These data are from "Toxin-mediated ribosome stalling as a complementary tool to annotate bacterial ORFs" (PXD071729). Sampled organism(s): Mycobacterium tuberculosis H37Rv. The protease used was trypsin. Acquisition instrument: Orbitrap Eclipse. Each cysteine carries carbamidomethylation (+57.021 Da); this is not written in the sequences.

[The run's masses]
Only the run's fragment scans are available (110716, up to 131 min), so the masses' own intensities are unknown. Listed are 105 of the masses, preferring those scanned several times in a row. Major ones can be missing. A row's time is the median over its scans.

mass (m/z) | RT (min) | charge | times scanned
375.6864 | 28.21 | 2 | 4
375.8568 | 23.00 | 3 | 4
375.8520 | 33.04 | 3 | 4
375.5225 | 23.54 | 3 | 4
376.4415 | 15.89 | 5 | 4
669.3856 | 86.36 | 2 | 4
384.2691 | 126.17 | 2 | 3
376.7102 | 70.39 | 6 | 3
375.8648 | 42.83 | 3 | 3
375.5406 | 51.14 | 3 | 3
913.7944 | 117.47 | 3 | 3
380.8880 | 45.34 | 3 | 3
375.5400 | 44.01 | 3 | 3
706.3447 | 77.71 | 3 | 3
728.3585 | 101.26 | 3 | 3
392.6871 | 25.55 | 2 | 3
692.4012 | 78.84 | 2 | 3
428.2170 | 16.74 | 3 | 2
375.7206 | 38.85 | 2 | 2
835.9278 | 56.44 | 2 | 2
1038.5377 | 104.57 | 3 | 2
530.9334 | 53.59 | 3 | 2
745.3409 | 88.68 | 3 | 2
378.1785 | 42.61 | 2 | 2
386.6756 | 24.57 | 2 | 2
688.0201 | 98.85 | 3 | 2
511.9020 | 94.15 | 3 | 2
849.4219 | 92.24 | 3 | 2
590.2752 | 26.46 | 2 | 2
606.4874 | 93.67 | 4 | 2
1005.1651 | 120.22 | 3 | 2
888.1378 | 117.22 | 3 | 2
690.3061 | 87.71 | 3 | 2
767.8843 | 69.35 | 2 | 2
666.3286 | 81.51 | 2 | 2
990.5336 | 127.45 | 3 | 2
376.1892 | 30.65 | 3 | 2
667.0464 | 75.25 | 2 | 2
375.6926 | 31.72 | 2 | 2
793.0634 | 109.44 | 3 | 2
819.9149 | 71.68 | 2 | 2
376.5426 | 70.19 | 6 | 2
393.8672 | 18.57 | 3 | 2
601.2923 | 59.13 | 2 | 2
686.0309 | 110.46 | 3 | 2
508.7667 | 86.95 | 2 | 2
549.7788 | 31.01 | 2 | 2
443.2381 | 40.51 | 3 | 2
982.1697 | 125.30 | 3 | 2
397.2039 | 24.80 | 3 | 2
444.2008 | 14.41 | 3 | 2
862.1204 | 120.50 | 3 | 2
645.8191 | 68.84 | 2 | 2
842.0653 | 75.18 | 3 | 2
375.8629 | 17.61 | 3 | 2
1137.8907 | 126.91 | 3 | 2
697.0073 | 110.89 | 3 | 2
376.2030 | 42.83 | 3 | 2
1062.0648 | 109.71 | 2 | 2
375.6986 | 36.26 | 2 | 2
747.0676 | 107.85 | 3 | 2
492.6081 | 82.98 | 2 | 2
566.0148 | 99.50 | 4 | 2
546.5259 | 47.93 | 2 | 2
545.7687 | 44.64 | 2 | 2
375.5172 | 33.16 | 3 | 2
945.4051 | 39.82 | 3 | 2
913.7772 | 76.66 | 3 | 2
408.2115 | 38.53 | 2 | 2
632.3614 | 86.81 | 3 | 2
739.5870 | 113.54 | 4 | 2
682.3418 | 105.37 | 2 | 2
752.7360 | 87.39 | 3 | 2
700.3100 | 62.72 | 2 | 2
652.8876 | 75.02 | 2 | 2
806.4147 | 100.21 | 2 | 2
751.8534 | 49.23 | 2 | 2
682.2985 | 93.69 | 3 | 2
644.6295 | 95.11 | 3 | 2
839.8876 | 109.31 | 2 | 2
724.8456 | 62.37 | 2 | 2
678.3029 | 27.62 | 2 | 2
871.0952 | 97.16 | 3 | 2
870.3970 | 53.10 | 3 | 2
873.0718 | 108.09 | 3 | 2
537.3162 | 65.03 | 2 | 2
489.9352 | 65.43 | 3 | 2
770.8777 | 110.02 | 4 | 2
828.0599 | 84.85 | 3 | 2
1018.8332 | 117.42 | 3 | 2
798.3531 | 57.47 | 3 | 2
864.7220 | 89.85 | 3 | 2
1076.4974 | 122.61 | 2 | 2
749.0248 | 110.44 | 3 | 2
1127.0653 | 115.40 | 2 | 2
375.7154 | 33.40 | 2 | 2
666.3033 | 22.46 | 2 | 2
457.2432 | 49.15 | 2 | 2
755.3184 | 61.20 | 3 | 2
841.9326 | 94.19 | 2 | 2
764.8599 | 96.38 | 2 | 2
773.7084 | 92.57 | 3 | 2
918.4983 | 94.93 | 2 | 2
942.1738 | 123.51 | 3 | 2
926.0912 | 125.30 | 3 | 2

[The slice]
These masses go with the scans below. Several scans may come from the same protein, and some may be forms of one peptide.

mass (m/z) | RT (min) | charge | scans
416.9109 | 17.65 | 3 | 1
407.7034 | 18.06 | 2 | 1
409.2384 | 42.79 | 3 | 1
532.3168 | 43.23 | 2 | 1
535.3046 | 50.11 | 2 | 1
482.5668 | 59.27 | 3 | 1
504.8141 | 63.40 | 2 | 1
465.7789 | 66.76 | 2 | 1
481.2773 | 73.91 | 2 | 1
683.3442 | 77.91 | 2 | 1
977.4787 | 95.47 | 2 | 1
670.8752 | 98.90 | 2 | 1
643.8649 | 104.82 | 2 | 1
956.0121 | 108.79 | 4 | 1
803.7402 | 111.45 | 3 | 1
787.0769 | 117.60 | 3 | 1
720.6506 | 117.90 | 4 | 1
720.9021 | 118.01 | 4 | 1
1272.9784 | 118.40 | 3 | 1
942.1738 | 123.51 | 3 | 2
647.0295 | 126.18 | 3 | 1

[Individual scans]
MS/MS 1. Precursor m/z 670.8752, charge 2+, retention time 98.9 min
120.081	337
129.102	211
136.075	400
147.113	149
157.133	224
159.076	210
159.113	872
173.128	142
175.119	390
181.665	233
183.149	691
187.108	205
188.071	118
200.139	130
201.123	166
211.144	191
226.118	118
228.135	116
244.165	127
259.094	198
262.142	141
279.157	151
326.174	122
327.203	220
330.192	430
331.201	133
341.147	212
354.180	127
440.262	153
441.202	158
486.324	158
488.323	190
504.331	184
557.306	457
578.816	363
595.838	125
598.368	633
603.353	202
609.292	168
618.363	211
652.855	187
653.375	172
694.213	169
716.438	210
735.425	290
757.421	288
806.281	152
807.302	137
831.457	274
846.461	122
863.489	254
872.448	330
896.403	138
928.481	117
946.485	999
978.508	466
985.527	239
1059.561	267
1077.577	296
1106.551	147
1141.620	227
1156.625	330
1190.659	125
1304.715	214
Assignments: 175.12 -> y1 +R, 488.32 -> y4 +LTV, 603.35 -> y5 +D, 716.44 -> y6 +L, 831.46 -> y7 +D, 946.49 -> y8 +D, 1059.56 -> y9 +I, 1156.63 -> y10 +P, 578.82 -> y10^2+, 928.48 -> y8-H2O, 157.13 -> a2, 326.17 -> internal PID, 441.20 -> internal PIDD
Rank 1: ALPIDDLDLTVR [very strong, 99%]
Protein: DNA-directed RNA polymerase subunit alpha (rpoA, P9WGZ1)

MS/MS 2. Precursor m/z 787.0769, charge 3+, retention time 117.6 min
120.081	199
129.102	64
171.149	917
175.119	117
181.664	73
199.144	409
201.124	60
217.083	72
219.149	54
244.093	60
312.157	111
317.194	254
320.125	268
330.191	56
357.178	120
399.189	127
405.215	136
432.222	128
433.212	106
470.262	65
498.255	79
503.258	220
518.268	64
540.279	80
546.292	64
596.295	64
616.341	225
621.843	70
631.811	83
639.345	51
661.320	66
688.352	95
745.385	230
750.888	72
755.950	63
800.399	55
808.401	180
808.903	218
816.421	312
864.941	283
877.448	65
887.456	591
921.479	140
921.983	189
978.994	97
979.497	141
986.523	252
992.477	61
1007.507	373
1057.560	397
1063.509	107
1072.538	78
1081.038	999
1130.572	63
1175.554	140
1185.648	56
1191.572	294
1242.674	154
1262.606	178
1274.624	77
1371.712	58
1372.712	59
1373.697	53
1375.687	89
Assignments: 175.12 -> y1 +R, 317.19 -> y3 +AA, 432.22 -> y4 +D, 503.26 -> y5 +A, 616.34 -> y6 +L, 745.39 -> y7 +E, 816.42 -> y8 +A, 887.46 -> y9 +A, 986.52 -> y10 +V, 1057.56 -> y11 +A, 1185.65 -> y12 +K, 1242.67 -> y13 +G, 621.84 -> y13^2+, 1371.71 -> y14 +E, 750.89 -> y15^2+ +E, 808.40 -> y16^2+ +D, 864.94 -> y17^2+ +L, 921.48 -> y18^2+ +I, 978.99 -> y19^2+ +D, 1007.51 -> y20^2+ +G, 1081.04 -> y21^2+ +F, 1130.57 -> y22^2+ +V, 199.14 -> b2 +VV, 518.27 -> b5 +FGD, 1373.70 -> b13, 1072.54 -> y21-NH3^2+, 171.15 -> a2, 320.13 -> internal FGD, 120.08 -> imm F, 808.90 -> y16^2+ isotope, 921.98 -> y18^2+ isotope, 979.50 -> y19^2+ isotope, 1372.71 -> y14 isotope
Rank 1: VVFGDILDEEGKAVAAELADAAR [very strong, 99%]
Protein: 3-alpha-(or 20-beta)-hydroxysteroid dehydrogenase (fabG3, P9WGT1)
Probably co-isolated: DTLSVLDQLLAGAADTHVTYTR [z=3] - 217.08 -> b2, 540.28 -> y4, 639.35 -> y5, 877.45 -> y7, 992.48 -> y8, 1063.51 -> y9, 1191.57 -> y11, 1262.61 -> y12, 1375.69 -> y13

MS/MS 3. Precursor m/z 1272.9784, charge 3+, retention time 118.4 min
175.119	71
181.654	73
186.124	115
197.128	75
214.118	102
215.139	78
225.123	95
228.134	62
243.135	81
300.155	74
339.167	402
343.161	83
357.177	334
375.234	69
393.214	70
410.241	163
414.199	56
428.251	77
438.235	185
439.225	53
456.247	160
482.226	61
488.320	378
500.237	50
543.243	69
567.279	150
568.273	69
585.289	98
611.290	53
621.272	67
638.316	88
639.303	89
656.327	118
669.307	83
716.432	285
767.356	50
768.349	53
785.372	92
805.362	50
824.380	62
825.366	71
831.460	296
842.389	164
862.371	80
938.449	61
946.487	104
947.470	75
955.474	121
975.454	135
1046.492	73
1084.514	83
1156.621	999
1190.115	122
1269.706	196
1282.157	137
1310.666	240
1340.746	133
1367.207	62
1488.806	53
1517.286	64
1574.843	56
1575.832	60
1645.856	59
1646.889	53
Relative to scan 1, the neutral mass is about 2476.18 Da heavier. Recurring here: scan 1's y1, y4, y6, y7, y8 and y10.
Assignments: 175.12 -> y1 +R, 375.23 -> y3 +TV, 488.32 -> y4 +L, 716.43 -> y6 +LD, 831.46 -> y7 +D, 946.49 -> y8 +D, 1156.62 -> y10 +PI, 1269.71 -> y11 +L, 1340.75 -> y12 +A, 1574.84 -> y14 +SF, 1190.12 -> y22^2+, 1282.16 -> y24^2+ +PS, 1310.67 -> y25^2+ +G, 1367.21 -> y26^2+ +I, 243.14 -> b2 +EL, 357.18 -> b3 +N, 456.25 -> b4 +V, 585.29 -> b5 +E, 656.33 -> b6 +A, 785.37 -> b7 +E, 842.39 -> b8 +G, 955.47 -> b9 +I, 1084.51 -> b10 +E, 225.12 -> b2-H2O, 339.17 -> b3-H2O, 438.24 -> b4-H2O, 439.23 -> b4-NH3, 567.28 -> b5-H2O, 638.32 -> b6-H2O, 639.30 -> b6-NH3, 767.36 -> b7-H2O, 768.35 -> b7-NH3, 824.38 -> b8-H2O, 825.37 -> b8-NH3, 938.45 -> b9-NH3, 215.14 -> a2, 428.25 -> a4, 186.12 -> internal NV-CO, 214.12 -> internal NV, 228.13 -> internal LN, 300.16 -> internal VEA, 343.16 -> internal NVE, 414.20 -> internal NVEA, 482.23 -> internal PSPAE, 669.31 -> internal PIDDLD
Rank 1: ELNVEAEGIEIGPSPAEADHIASFALPIDDLDLTVR [very strong, 99%]
Protein: DNA-directed RNA polymerase subunit alpha (rpoA, P9WGZ1)

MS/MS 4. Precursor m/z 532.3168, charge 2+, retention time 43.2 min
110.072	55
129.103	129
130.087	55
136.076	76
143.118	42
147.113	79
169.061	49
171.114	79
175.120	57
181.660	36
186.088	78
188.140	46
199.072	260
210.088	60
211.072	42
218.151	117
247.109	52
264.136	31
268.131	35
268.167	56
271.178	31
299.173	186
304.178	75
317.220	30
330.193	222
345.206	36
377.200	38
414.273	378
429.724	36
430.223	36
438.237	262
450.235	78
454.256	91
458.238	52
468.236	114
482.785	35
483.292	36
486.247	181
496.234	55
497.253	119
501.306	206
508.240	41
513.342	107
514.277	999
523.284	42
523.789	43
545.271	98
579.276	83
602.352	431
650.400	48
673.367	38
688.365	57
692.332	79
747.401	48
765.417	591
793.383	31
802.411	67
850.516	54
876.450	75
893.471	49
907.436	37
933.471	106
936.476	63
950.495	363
Assignments: 147.11 -> y1 +K, 513.34 -> y5, 650.40 -> y6 +H, 850.52 -> y8 +SI, 482.79 -> y9^2+ +N, 129.10 -> y1-H2O, 130.09 -> y1-NH3, 110.07 -> imm H, 483.29 -> y9^2+ isotope
Rank 1: VNSIHPGLVK [strong, 90%]
Protein: 3-alpha-(or 20-beta)-hydroxysteroid dehydrogenase (fabG3, P9WGT1)

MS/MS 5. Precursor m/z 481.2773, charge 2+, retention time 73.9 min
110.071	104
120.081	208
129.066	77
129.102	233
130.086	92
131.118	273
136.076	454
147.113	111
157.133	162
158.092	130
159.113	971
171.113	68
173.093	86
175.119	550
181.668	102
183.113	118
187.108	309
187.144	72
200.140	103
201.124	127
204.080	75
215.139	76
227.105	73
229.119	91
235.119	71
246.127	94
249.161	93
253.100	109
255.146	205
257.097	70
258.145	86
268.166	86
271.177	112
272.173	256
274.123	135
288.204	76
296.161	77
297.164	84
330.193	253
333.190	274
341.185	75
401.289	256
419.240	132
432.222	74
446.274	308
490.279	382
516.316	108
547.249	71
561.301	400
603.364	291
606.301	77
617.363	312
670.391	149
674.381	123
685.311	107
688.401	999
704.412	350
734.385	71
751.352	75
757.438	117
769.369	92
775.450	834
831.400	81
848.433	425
Assignments: 175.12 -> y1 +R, 272.17 -> y2 +P, 419.24 -> y3 +F, 490.28 -> y4 +A, 603.36 -> y5 +L, 704.41 -> y6 +T, 775.45 -> y7 +A, 187.11 -> b2 +SV, 258.15 -> b3 +A, 158.09 -> y1-NH3, 255.15 -> y2-NH3, 757.44 -> y7-H2O, 341.19 -> b4-H2O, 159.11 -> a2, 120.08 -> imm F
Rank 1: SVATLAFPR [very strong, 99%]
Protein: Thymidylate kinase (tmk, P9WKE1)
Probably co-isolated: LCATDLLR [z=2] - 274.12 -> b2, 288.20 -> y2, 401.29 -> y3, 516.32 -> y4, 617.36 -> y5, 688.40 -> y6, 848.43 -> y7

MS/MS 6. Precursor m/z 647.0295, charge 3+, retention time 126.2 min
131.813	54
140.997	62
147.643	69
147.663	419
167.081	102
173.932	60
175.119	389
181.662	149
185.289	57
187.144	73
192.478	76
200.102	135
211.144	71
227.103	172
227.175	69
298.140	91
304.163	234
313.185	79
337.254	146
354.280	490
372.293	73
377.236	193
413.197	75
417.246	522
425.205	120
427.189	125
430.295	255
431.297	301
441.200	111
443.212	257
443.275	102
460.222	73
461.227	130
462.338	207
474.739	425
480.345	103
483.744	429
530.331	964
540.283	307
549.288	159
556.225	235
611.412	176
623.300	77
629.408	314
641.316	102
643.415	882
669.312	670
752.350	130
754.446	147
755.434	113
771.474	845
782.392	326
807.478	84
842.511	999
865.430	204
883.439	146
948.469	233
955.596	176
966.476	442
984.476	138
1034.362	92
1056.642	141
Assignments: 175.12 -> y1 +R, 304.16 -> y2 +E, 417.25 -> y3 +L, 530.33 -> y4 +L, 643.42 -> y5 +L, 771.47 -> y6 +Q, 842.51 -> y7 +A, 955.60 -> y8 +L, 1056.64 -> y9 +T, 211.14 -> b2 +LP, 669.31 -> b6, 782.39 -> b7 +I, 883.44 -> b8 +T, 754.45 -> y6-NH3, 377.24 -> y6-H2O^2+, 865.43 -> b8-H2O, 966.48 -> b9-H2O, 641.32 -> a6, 200.10 -> internal AQ, 227.10 -> internal PE, 227.18 -> internal LL, 298.14 -> internal PEA, 313.19 -> internal LAQ, 443.21 -> internal AEEI, 556.23 -> internal PEAEE
Rank 1: LPEAEEITTLAQLLLER [very strong, 99%]
Protein: Coenzyme A biosynthesis bifunctional protein CoaBC (coaBC, P9WNZ1)

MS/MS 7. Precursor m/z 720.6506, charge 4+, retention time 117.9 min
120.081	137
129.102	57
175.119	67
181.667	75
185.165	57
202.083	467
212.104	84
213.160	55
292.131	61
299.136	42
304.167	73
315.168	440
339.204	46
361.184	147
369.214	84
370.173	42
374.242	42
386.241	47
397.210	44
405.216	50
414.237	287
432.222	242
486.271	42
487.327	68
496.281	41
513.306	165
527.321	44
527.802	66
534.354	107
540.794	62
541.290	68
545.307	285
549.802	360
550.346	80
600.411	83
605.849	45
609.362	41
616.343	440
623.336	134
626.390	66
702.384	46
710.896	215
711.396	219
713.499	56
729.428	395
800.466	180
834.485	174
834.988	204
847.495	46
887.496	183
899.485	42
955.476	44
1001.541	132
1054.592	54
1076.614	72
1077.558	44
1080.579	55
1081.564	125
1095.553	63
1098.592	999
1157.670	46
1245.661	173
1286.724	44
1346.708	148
Assignments: 374.24 -> y3 +NLK, 487.33 -> y4 +L, 600.41 -> y5 +I, 713.50 -> y6 +I, 1157.67 -> y10, 1286.72 -> y11 +E, 834.49 -> y15^2+, 129.10 -> y1-H2O, 1095.55 -> b10-H2O, 120.08 -> imm F, 834.99 -> y15^2+ isotope
Rank 1: IDGVLHEFTTVPGVKEDVTEIILNLK [strong, 90%]
Protein: DNA-directed RNA polymerase subunit alpha (rpoA, P9WGZ1)

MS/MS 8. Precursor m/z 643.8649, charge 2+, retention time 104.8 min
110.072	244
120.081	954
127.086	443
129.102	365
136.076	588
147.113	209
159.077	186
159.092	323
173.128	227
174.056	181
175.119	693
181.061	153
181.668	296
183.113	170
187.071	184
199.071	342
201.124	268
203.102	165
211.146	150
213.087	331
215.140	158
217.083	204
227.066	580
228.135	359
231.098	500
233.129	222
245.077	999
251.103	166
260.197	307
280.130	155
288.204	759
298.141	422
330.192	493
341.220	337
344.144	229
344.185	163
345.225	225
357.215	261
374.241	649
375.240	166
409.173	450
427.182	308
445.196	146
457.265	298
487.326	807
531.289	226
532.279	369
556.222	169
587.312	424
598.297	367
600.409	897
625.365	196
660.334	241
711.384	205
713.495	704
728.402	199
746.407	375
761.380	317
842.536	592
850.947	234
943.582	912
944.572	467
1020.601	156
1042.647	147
Against scan 7, this peptide measures about 1592.86 Da lighter. The peaks in common include that scan's y3, y4, y5 and y6.
Assignments: 147.11 -> y1 +K, 260.20 -> y2 +L, 374.24 -> y3 +N, 487.33 -> y4 +L, 600.41 -> y5 +I, 713.50 -> y6 +I, 842.54 -> y7 +E, 943.58 -> y8 +T, 1042.65 -> y9 +V, 245.08 -> b2 +ED, 344.14 -> b3 +V, 445.20 -> b4 +T, 129.10 -> y1-H2O, 357.22 -> y3-NH3, 227.07 -> b2-H2O, 427.18 -> b4-H2O, 556.22 -> b5-H2O, 217.08 -> a2, 341.22 -> internal ILN, 344.19 -> internal TEI, 457.27 -> internal TEII
Rank 1: EDVTEIILNLK [very strong, 99%]
Protein: DNA-directed RNA polymerase subunit alpha (rpoA, P9WGZ1)

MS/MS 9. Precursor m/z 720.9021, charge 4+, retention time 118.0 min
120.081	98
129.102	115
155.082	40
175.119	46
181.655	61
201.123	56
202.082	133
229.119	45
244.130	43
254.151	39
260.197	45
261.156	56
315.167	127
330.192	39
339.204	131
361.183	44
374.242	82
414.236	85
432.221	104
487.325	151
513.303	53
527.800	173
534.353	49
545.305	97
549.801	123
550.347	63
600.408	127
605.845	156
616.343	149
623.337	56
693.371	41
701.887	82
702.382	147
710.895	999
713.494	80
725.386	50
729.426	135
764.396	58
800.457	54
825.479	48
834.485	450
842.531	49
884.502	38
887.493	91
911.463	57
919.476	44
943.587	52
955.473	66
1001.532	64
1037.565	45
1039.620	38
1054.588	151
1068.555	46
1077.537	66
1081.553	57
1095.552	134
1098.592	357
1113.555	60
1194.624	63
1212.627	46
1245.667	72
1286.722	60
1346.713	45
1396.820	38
Assignments: 260.20 -> y2 +LK, 374.24 -> y3 +N, 487.33 -> y4 +L, 600.41 -> y5 +I, 713.49 -> y6 +I, 842.53 -> y7 +E, 943.59 -> y8 +T, 1286.72 -> y11 +EDV, 834.49 -> y15^2+, 884.50 -> y24^3+, 229.12 -> b2 +ID, 764.40 -> b7, 911.46 -> b8 +F, 1113.56 -> b10 +TT, 1212.63 -> b11 +V, 919.48 -> b17^2+, 129.10 -> y1-H2O, 1396.82 -> y12-H2O, 825.48 -> y15-H2O^2+, 1095.55 -> b10-H2O, 1194.62 -> b11-H2O, 201.12 -> a2, 254.15 -> internal VPG, 414.24 -> internal GVKE, 120.08 -> imm F
Rank 1: IDGVLHEFTTVPGVKEDVTEIILNLK selected as M+1 [very strong, 99%]
Protein: DNA-directed RNA polymerase subunit alpha (rpoA, P9WGZ1)

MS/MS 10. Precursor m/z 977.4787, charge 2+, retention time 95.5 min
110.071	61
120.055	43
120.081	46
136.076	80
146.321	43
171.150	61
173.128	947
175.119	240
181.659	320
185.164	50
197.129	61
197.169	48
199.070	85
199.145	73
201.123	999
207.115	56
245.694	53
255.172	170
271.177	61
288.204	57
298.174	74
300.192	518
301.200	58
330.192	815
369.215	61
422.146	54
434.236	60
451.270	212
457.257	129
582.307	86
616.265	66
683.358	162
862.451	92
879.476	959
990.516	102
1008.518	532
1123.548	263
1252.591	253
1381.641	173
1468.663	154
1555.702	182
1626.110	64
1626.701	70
Assignments: 175.12 -> y1 +R, 288.20 -> y2 +L, 451.27 -> y3 +Y, 582.31 -> y4 +M, 683.36 -> y5 +T, 879.48 -> y7 +PV, 1008.52 -> y8 +E, 1123.55 -> y9 +D, 1252.59 -> y10 +E, 1381.64 -> y11 +E, 1468.66 -> y12 +S, 1555.70 -> y13 +S, 201.12 -> b2 +SL, 300.19 -> b3 +V, 271.18 -> y2-NH3, 434.24 -> y3-NH3, 862.45 -> y7-NH3, 990.52 -> y8-H2O, 173.13 -> a2, 171.15 -> internal VV-CO, 197.13 -> internal PV, 199.15 -> internal VV, 298.17 -> internal PVT, 136.08 -> imm Y
Rank 1: SLVVSSEEDEPVTMYLR [very strong, 99%]
Protein: DNA-directed RNA polymerase subunit alpha (rpoA, P9WGZ1)

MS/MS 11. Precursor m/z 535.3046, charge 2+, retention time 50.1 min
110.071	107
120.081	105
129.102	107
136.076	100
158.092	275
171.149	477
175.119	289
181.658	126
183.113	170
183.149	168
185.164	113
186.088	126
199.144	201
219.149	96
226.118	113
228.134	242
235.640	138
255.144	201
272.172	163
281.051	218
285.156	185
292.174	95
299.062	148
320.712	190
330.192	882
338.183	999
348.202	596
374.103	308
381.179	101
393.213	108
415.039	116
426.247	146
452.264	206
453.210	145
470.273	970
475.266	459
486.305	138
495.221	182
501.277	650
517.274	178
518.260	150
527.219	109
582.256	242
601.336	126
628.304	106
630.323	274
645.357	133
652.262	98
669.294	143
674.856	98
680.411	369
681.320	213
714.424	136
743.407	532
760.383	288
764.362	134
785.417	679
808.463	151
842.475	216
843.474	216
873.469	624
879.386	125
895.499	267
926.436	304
Assignments: 175.12 -> y1 +R, 501.28 -> y5, 630.32 -> y6 +E, 743.41 -> y7 +L, 842.48 -> y8 +V, 228.13 -> b3 +GAV, 895.50 -> b10, 158.09 -> y1-NH3, 843.47 -> y8 isotope
Rank 1: GAVVLEPATGR [very strong, 99%]
Protein: Coenzyme A biosynthesis bifunctional protein CoaBC (coaBC, P9WNZ1)
Probably co-isolated: NAVPSDLTPR [z=2] - 186.09 -> b2, 272.17 -> y2, 285.16 -> b3, 486.31 -> y4, 601.34 -> y5, 785.42 -> y7

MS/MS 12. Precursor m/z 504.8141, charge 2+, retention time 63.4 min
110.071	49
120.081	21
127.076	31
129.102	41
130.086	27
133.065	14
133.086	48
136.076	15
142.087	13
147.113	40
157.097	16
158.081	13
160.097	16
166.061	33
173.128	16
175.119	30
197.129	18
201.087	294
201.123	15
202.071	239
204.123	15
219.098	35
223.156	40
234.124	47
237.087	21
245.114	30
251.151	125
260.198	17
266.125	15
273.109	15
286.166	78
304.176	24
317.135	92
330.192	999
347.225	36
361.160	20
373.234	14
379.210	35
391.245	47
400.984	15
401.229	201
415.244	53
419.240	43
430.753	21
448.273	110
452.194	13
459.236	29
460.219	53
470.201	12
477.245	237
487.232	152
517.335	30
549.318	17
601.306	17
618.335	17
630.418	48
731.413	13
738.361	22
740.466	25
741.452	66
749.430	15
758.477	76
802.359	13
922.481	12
Assignments: 147.11 -> y1 +K, 260.20 -> y2 +L, 517.34 -> y5 +GLS, 630.42 -> y6 +L, 758.48 -> y7 +Q, 448.27 -> y8^2+ +H, 251.15 -> b2 +LH, 379.21 -> b3 +Q, 549.32 -> b5 +LG, 749.43 -> b7 +LS, 129.10 -> y1-H2O, 130.09 -> y1-NH3, 740.47 -> y7-H2O, 741.45 -> y7-NH3, 223.16 -> a2, 110.07 -> imm H
Rank 1: LHQLGLSLK [very strong, 99%]
Protein: DNA-directed RNA polymerase subunit alpha (rpoA, P9WGZ1)

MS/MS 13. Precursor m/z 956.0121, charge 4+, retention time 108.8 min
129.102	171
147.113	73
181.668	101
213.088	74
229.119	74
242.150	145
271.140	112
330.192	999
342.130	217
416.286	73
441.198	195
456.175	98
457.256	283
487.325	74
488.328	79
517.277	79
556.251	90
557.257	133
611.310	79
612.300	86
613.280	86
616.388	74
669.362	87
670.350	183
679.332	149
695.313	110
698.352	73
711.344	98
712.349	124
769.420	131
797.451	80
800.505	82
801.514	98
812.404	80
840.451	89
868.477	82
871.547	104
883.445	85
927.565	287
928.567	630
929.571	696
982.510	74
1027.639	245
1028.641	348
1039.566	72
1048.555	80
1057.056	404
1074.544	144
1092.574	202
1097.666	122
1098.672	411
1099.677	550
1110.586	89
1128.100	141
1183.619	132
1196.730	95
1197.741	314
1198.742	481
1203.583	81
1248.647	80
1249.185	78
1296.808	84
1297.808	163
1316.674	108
Assignments: none
Rank 1: no peptide assigned

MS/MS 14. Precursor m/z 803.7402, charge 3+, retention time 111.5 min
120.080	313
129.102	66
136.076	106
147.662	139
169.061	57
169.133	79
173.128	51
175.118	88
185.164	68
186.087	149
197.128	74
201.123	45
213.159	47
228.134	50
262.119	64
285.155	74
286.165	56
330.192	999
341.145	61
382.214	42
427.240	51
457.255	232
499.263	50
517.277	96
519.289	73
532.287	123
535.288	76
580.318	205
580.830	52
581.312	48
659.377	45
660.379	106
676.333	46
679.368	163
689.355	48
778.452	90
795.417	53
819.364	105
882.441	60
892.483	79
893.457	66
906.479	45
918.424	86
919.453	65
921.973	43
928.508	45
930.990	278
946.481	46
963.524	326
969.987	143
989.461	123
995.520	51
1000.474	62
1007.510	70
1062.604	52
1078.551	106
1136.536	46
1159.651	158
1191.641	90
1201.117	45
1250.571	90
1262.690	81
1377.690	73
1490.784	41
Assignments: 580.32 -> y5, 679.37 -> y6 +V, 778.45 -> y7 +V, 963.52 -> y9 +GQ, 1062.60 -> y10 +V, 1159.65 -> y11 +P, 819.36 -> b7, 918.42 -> b8 +V, 989.46 -> b9 +A, 1136.54 -> b10 +F, 1250.57 -> b11 +N, 129.10 -> y1-H2O, 946.48 -> y9-NH3, 285.16 -> internal VGQ, 341.15 -> internal PNE, 120.08 -> imm F, 136.08 -> imm Y
Rank 1: YPNETVDVAFNPVGQVVGQFTK [strong, 90%]
Protein: Uncharacterized protein (Rv1894c, O07738)

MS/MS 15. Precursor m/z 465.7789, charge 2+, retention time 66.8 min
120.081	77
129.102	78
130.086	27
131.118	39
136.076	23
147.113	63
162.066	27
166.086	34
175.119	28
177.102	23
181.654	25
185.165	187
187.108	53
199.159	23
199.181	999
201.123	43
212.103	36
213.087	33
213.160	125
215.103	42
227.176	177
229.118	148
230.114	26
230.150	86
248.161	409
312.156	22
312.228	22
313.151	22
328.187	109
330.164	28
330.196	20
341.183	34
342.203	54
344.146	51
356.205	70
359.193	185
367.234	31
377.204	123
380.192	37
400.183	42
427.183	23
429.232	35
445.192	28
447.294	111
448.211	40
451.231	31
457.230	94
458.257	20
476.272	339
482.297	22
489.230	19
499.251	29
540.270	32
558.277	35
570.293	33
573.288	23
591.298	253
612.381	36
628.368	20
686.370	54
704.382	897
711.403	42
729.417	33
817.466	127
Assignments: 147.11 -> y1 +K, 248.16 -> y2 +T, 377.20 -> y3 +E, 476.27 -> y4 +V, 591.30 -> y5 +D, 704.38 -> y6 +L, 817.47 -> y7 +I, 227.18 -> b2 +LI, 129.10 -> y1-H2O, 130.09 -> y1-NH3, 230.15 -> y2-H2O, 359.19 -> y3-H2O, 458.26 -> y4-H2O, 573.29 -> y5-H2O, 686.37 -> y6-H2O, 199.18 -> a2, 187.11 -> internal DV-CO, 201.12 -> internal LD-CO, 215.10 -> internal DV, 229.12 -> internal LD, 312.16 -> internal VET-H2O, 328.19 -> internal LDV, 330.16 -> internal VET, 342.20 -> internal ILD, 344.15 -> internal DVE, 445.19 -> internal DVET, 457.23 -> internal LDVE
Rank 1: LILDVETK [very strong, 99%]
Protein: DNA-directed RNA polymerase subunit alpha (rpoA, P9WGZ1)

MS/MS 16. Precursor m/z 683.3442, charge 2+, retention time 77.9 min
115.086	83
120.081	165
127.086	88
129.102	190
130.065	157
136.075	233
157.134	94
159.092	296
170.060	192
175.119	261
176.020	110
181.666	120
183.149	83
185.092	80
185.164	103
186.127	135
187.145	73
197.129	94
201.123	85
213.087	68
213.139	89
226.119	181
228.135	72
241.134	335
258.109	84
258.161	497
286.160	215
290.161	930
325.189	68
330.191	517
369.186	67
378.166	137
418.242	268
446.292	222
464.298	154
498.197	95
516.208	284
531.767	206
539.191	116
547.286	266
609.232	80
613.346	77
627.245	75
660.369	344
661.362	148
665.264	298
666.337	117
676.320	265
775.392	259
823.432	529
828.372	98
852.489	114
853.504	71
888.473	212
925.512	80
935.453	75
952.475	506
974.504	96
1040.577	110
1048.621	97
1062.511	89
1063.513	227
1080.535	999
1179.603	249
Assignments: 175.12 -> y1 +R, 418.24 -> y4 +ATA, 547.29 -> y5 +E, 660.37 -> y6 +L, 823.43 -> y7 +Y, 952.48 -> y8 +E, 1080.54 -> y9 +Q, 1179.60 -> y10 +V, 935.45 -> y8-NH3, 1063.51 -> y9-NH3, 531.77 -> y9-H2O^2+, 258.16 -> a2, 228.14 -> internal VQ, 258.11 -> internal QE, 136.08 -> imm Y, 159.09 -> imm W
Rank 1: WVQEYLEATAR [very strong, 99%]
Protein: Uncharacterized protein (Rv1894c, O07738)

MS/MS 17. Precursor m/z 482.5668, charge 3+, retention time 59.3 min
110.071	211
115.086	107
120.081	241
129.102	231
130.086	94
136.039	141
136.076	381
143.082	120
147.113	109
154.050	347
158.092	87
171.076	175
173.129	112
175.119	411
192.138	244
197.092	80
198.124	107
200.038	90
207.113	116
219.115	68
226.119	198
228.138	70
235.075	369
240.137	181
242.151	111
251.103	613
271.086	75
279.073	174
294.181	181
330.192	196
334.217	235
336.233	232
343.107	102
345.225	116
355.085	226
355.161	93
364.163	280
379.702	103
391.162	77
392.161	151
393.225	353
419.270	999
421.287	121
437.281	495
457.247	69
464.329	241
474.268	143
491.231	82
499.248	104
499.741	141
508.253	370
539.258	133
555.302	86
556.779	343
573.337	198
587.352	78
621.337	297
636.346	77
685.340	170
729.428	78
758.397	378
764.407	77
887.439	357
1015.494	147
Assignments: 175.12 -> y1 +R, 393.23 -> y3 +FA, 508.25 -> y4 +D, 621.34 -> y5 +L, 758.40 -> y6 +H, 379.70 -> y6^2+, 887.44 -> y7 +E, 1015.49 -> y8 +Q, 556.78 -> y9^2+ +P, 235.08 -> b2 +SM(ox), 158.09 -> y1-NH3, 491.23 -> y4-NH3, 499.25 -> y8-H2O^2+, 499.74 -> y8-NH3^2+, 171.08 -> b2-CH4SO, 355.16 -> internal PQE, 110.07 -> imm H, 120.08 -> imm F
Rank 1: SM(ox)VPQEHLDFAR [very strong, 99%]
Protein: Uncharacterized protein (Rv1894c, O07738)

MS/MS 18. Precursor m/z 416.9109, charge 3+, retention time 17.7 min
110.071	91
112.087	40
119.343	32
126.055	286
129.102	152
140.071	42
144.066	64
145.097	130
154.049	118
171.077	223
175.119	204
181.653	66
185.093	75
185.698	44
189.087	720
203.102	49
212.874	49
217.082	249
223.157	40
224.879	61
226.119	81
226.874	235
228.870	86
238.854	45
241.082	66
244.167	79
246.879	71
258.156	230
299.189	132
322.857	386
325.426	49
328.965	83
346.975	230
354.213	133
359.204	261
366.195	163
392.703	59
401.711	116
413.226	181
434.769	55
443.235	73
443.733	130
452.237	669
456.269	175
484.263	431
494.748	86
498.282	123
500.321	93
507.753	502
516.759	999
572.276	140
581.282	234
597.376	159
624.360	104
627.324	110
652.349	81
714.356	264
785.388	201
Assignments: 244.17 -> y2 +PK, 500.32 -> y5 +GAK, 597.38 -> y6 +P, 299.19 -> b3 +RAA, 413.23 -> b4 +N, 484.26 -> b5 +A, 652.35 -> b7 +PA, 129.10 -> y1-H2O, 366.20 -> b8-H2O^2+, 456.27 -> a5, 624.36 -> a7, 112.09 -> imm R-NH3
Rank 1: RAANAPAPGAKPK [strong, 90%]
Protein: Membrane protein insertase YidC (yidC, P9WIT5)

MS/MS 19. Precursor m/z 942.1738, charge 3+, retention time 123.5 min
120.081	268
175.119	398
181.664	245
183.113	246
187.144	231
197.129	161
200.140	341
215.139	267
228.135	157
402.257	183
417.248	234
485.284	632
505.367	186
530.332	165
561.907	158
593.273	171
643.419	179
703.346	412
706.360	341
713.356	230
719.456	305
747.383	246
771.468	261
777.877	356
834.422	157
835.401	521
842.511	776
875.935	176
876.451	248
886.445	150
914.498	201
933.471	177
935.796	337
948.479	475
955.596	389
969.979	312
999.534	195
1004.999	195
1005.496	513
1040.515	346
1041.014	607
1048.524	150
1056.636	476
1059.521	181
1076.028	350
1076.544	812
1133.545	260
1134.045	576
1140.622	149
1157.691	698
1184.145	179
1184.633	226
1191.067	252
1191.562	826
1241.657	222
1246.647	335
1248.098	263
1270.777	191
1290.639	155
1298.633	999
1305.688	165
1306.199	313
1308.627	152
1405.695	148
Compared with scan 6, the neutral mass is about 885.43 Da heavier. Recurring here: that scan's y1, y3, y4, y5, y6, y7, y8 and y9.
Assignments: 175.12 -> y1 +R, 417.25 -> y3 +LE, 530.33 -> y4 +L, 643.42 -> y5 +L, 771.47 -> y6 +Q, 842.51 -> y7 +A, 955.60 -> y8 +L, 1056.64 -> y9 +T, 1157.69 -> y10 +T, 1270.78 -> y11 +I, 1140.62 -> y21^2+, 1184.15 -> y22^2+ +S, 1241.66 -> y23^2+ +D, 1305.69 -> y25^2+ +GA, 215.14 -> b2 +LT, 886.45 -> b10, 999.53 -> b11 +L, 713.36 -> b15^2+, 777.88 -> b16^2+ +E, 834.42 -> b17^2+ +I, 197.13 -> b2-H2O, 875.94 -> b18-H2O^2+, 187.14 -> a2, 1306.20 -> y25^2+ isotope
Rank 1: LTGADSGAGRLPEAEEITTLAQLLLER [very strong, 99%]
Protein: Coenzyme A biosynthesis bifunctional protein CoaBC (coaBC, P9WNZ1)

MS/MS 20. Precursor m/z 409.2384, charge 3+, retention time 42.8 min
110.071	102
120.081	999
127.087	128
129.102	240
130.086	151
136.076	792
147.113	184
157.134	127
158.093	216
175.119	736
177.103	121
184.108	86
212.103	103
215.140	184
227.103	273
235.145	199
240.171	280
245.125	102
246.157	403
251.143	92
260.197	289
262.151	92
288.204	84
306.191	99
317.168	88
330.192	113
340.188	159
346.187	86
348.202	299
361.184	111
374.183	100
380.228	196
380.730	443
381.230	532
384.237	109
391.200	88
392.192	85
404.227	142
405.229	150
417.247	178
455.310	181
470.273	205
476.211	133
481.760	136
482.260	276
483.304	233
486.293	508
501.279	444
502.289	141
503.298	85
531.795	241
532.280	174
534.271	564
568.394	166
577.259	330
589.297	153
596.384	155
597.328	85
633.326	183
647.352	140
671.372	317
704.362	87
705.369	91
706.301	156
Relative to scan 11, this peptide measures about 156.10 Da heavier. Recurring here: scan 11's y1 and y5. Moved by the same mass: that scan's b3 to 384.24 (b4 here).
Assignments: 175.12 -> y1 +R, 404.23 -> y4 +ATG, 501.28 -> y5 +P, 251.14 -> y5^2+, 384.24 -> b4, 483.30 -> b5 +V, 596.38 -> b6 +L, 158.09 -> y1-NH3, 184.11 -> b4-NH3^2+, 455.31 -> a5, 568.39 -> a6
Rank 1: RGAVVLEPATGR [very strong, 99%]
Protein: Coenzyme A biosynthesis bifunctional protein CoaBC (coaBC, P9WNZ1)

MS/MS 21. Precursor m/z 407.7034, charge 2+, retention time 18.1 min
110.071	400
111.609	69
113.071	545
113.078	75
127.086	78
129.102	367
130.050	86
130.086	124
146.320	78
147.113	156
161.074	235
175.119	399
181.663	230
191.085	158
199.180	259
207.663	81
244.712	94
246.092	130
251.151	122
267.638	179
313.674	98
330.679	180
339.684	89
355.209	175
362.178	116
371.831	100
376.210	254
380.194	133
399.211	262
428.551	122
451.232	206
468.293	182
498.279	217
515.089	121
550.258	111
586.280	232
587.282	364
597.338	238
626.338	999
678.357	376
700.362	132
Assignments: 175.12 -> y1 +R, 498.28 -> y4 +SHV, 626.34 -> y6 +GA, 313.67 -> y6^2+, 246.09 -> b3 +GMG, 161.07 -> a2, 110.07 -> imm H
Rank 1: GMGASHVR [strong, 85%] or something else [very weak, 15%]
Protein: 3-alpha-(or 20-beta)-hydroxysteroid dehydrogenase (fabG3, P9WGT1)

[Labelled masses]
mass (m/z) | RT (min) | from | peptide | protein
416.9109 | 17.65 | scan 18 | RAANAPAPGAKPK | yidC
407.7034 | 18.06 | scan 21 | GMGASHVR | fabG3
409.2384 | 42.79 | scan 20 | RGAVVLEPATGR | coaBC
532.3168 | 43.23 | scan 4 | VNSIHPGLVK | fabG3
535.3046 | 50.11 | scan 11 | GAVVLEPATGR | coaBC
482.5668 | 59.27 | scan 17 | SM(ox)VPQEHLDFAR | Uncharacterized protein (O07738)
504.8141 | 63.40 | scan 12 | LHQLGLSLK | rpoA
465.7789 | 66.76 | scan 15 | LILDVETK | rpoA
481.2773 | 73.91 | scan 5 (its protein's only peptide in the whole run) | SVATLAFPR | tmk (rests on one peptide)
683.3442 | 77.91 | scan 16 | WVQEYLEATAR | Uncharacterized protein (O07738)
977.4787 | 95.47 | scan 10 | SLVVSSEEDEPVTMYLR | rpoA
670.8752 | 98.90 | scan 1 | ALPIDDLDLTVR | rpoA
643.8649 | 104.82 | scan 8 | EDVTEIILNLK | rpoA
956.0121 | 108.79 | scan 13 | not assigned | -
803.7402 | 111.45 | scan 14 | YPNETVDVAFNPVGQVVGQFTK | Uncharacterized protein (O07738)
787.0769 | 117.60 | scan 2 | VVFGDILDEEGKAVAAELADAAR | fabG3
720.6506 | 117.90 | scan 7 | IDGVLHEFTTVPGVKEDVTEIILNLK | rpoA
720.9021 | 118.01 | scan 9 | IDGVLHEFTTVPGVKEDVTEIILNLK selected as M+1 | rpoA
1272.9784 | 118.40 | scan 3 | ELNVEAEGIEIGPSPAEADHIASFALPIDDLDLTVR | rpoA
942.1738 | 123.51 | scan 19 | LTGADSGAGRLPEAEEITTLAQLLLER | coaBC
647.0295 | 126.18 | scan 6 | LPEAEEITTLAQLLLER | coaBC

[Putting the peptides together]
- Scans 1, 3, 7, 8, 9, 10, 12 and 15: 7 peptides of DNA-directed RNA polymerase subunit alpha (rpoA, P9WGZ1). These scans cover residues 56-98, 192-199, 224-259 and 301-309 of its 347 residues.
- Scans 2, 4 and 21: 3 peptides of 3-alpha-(or 20-beta)-hydroxysteroid dehydrogenase (fabG3, P9WGT1). These scans cover residues 18-25, 34-56 and 178-187 of its 260 residues.
- Scans 6, 11, 19 and 20: 4 peptides of Coenzyme A biosynthesis bifunctional protein CoaBC (coaBC, P9WNZ1). These scans cover residues 145-183 of its 418 residues.
- Scans 14, 16 and 17: 3 peptides of Uncharacterized protein (Rv1894c, O07738). These scans cover residues 91-102, 324-345 and 356-366 of its 376 residues.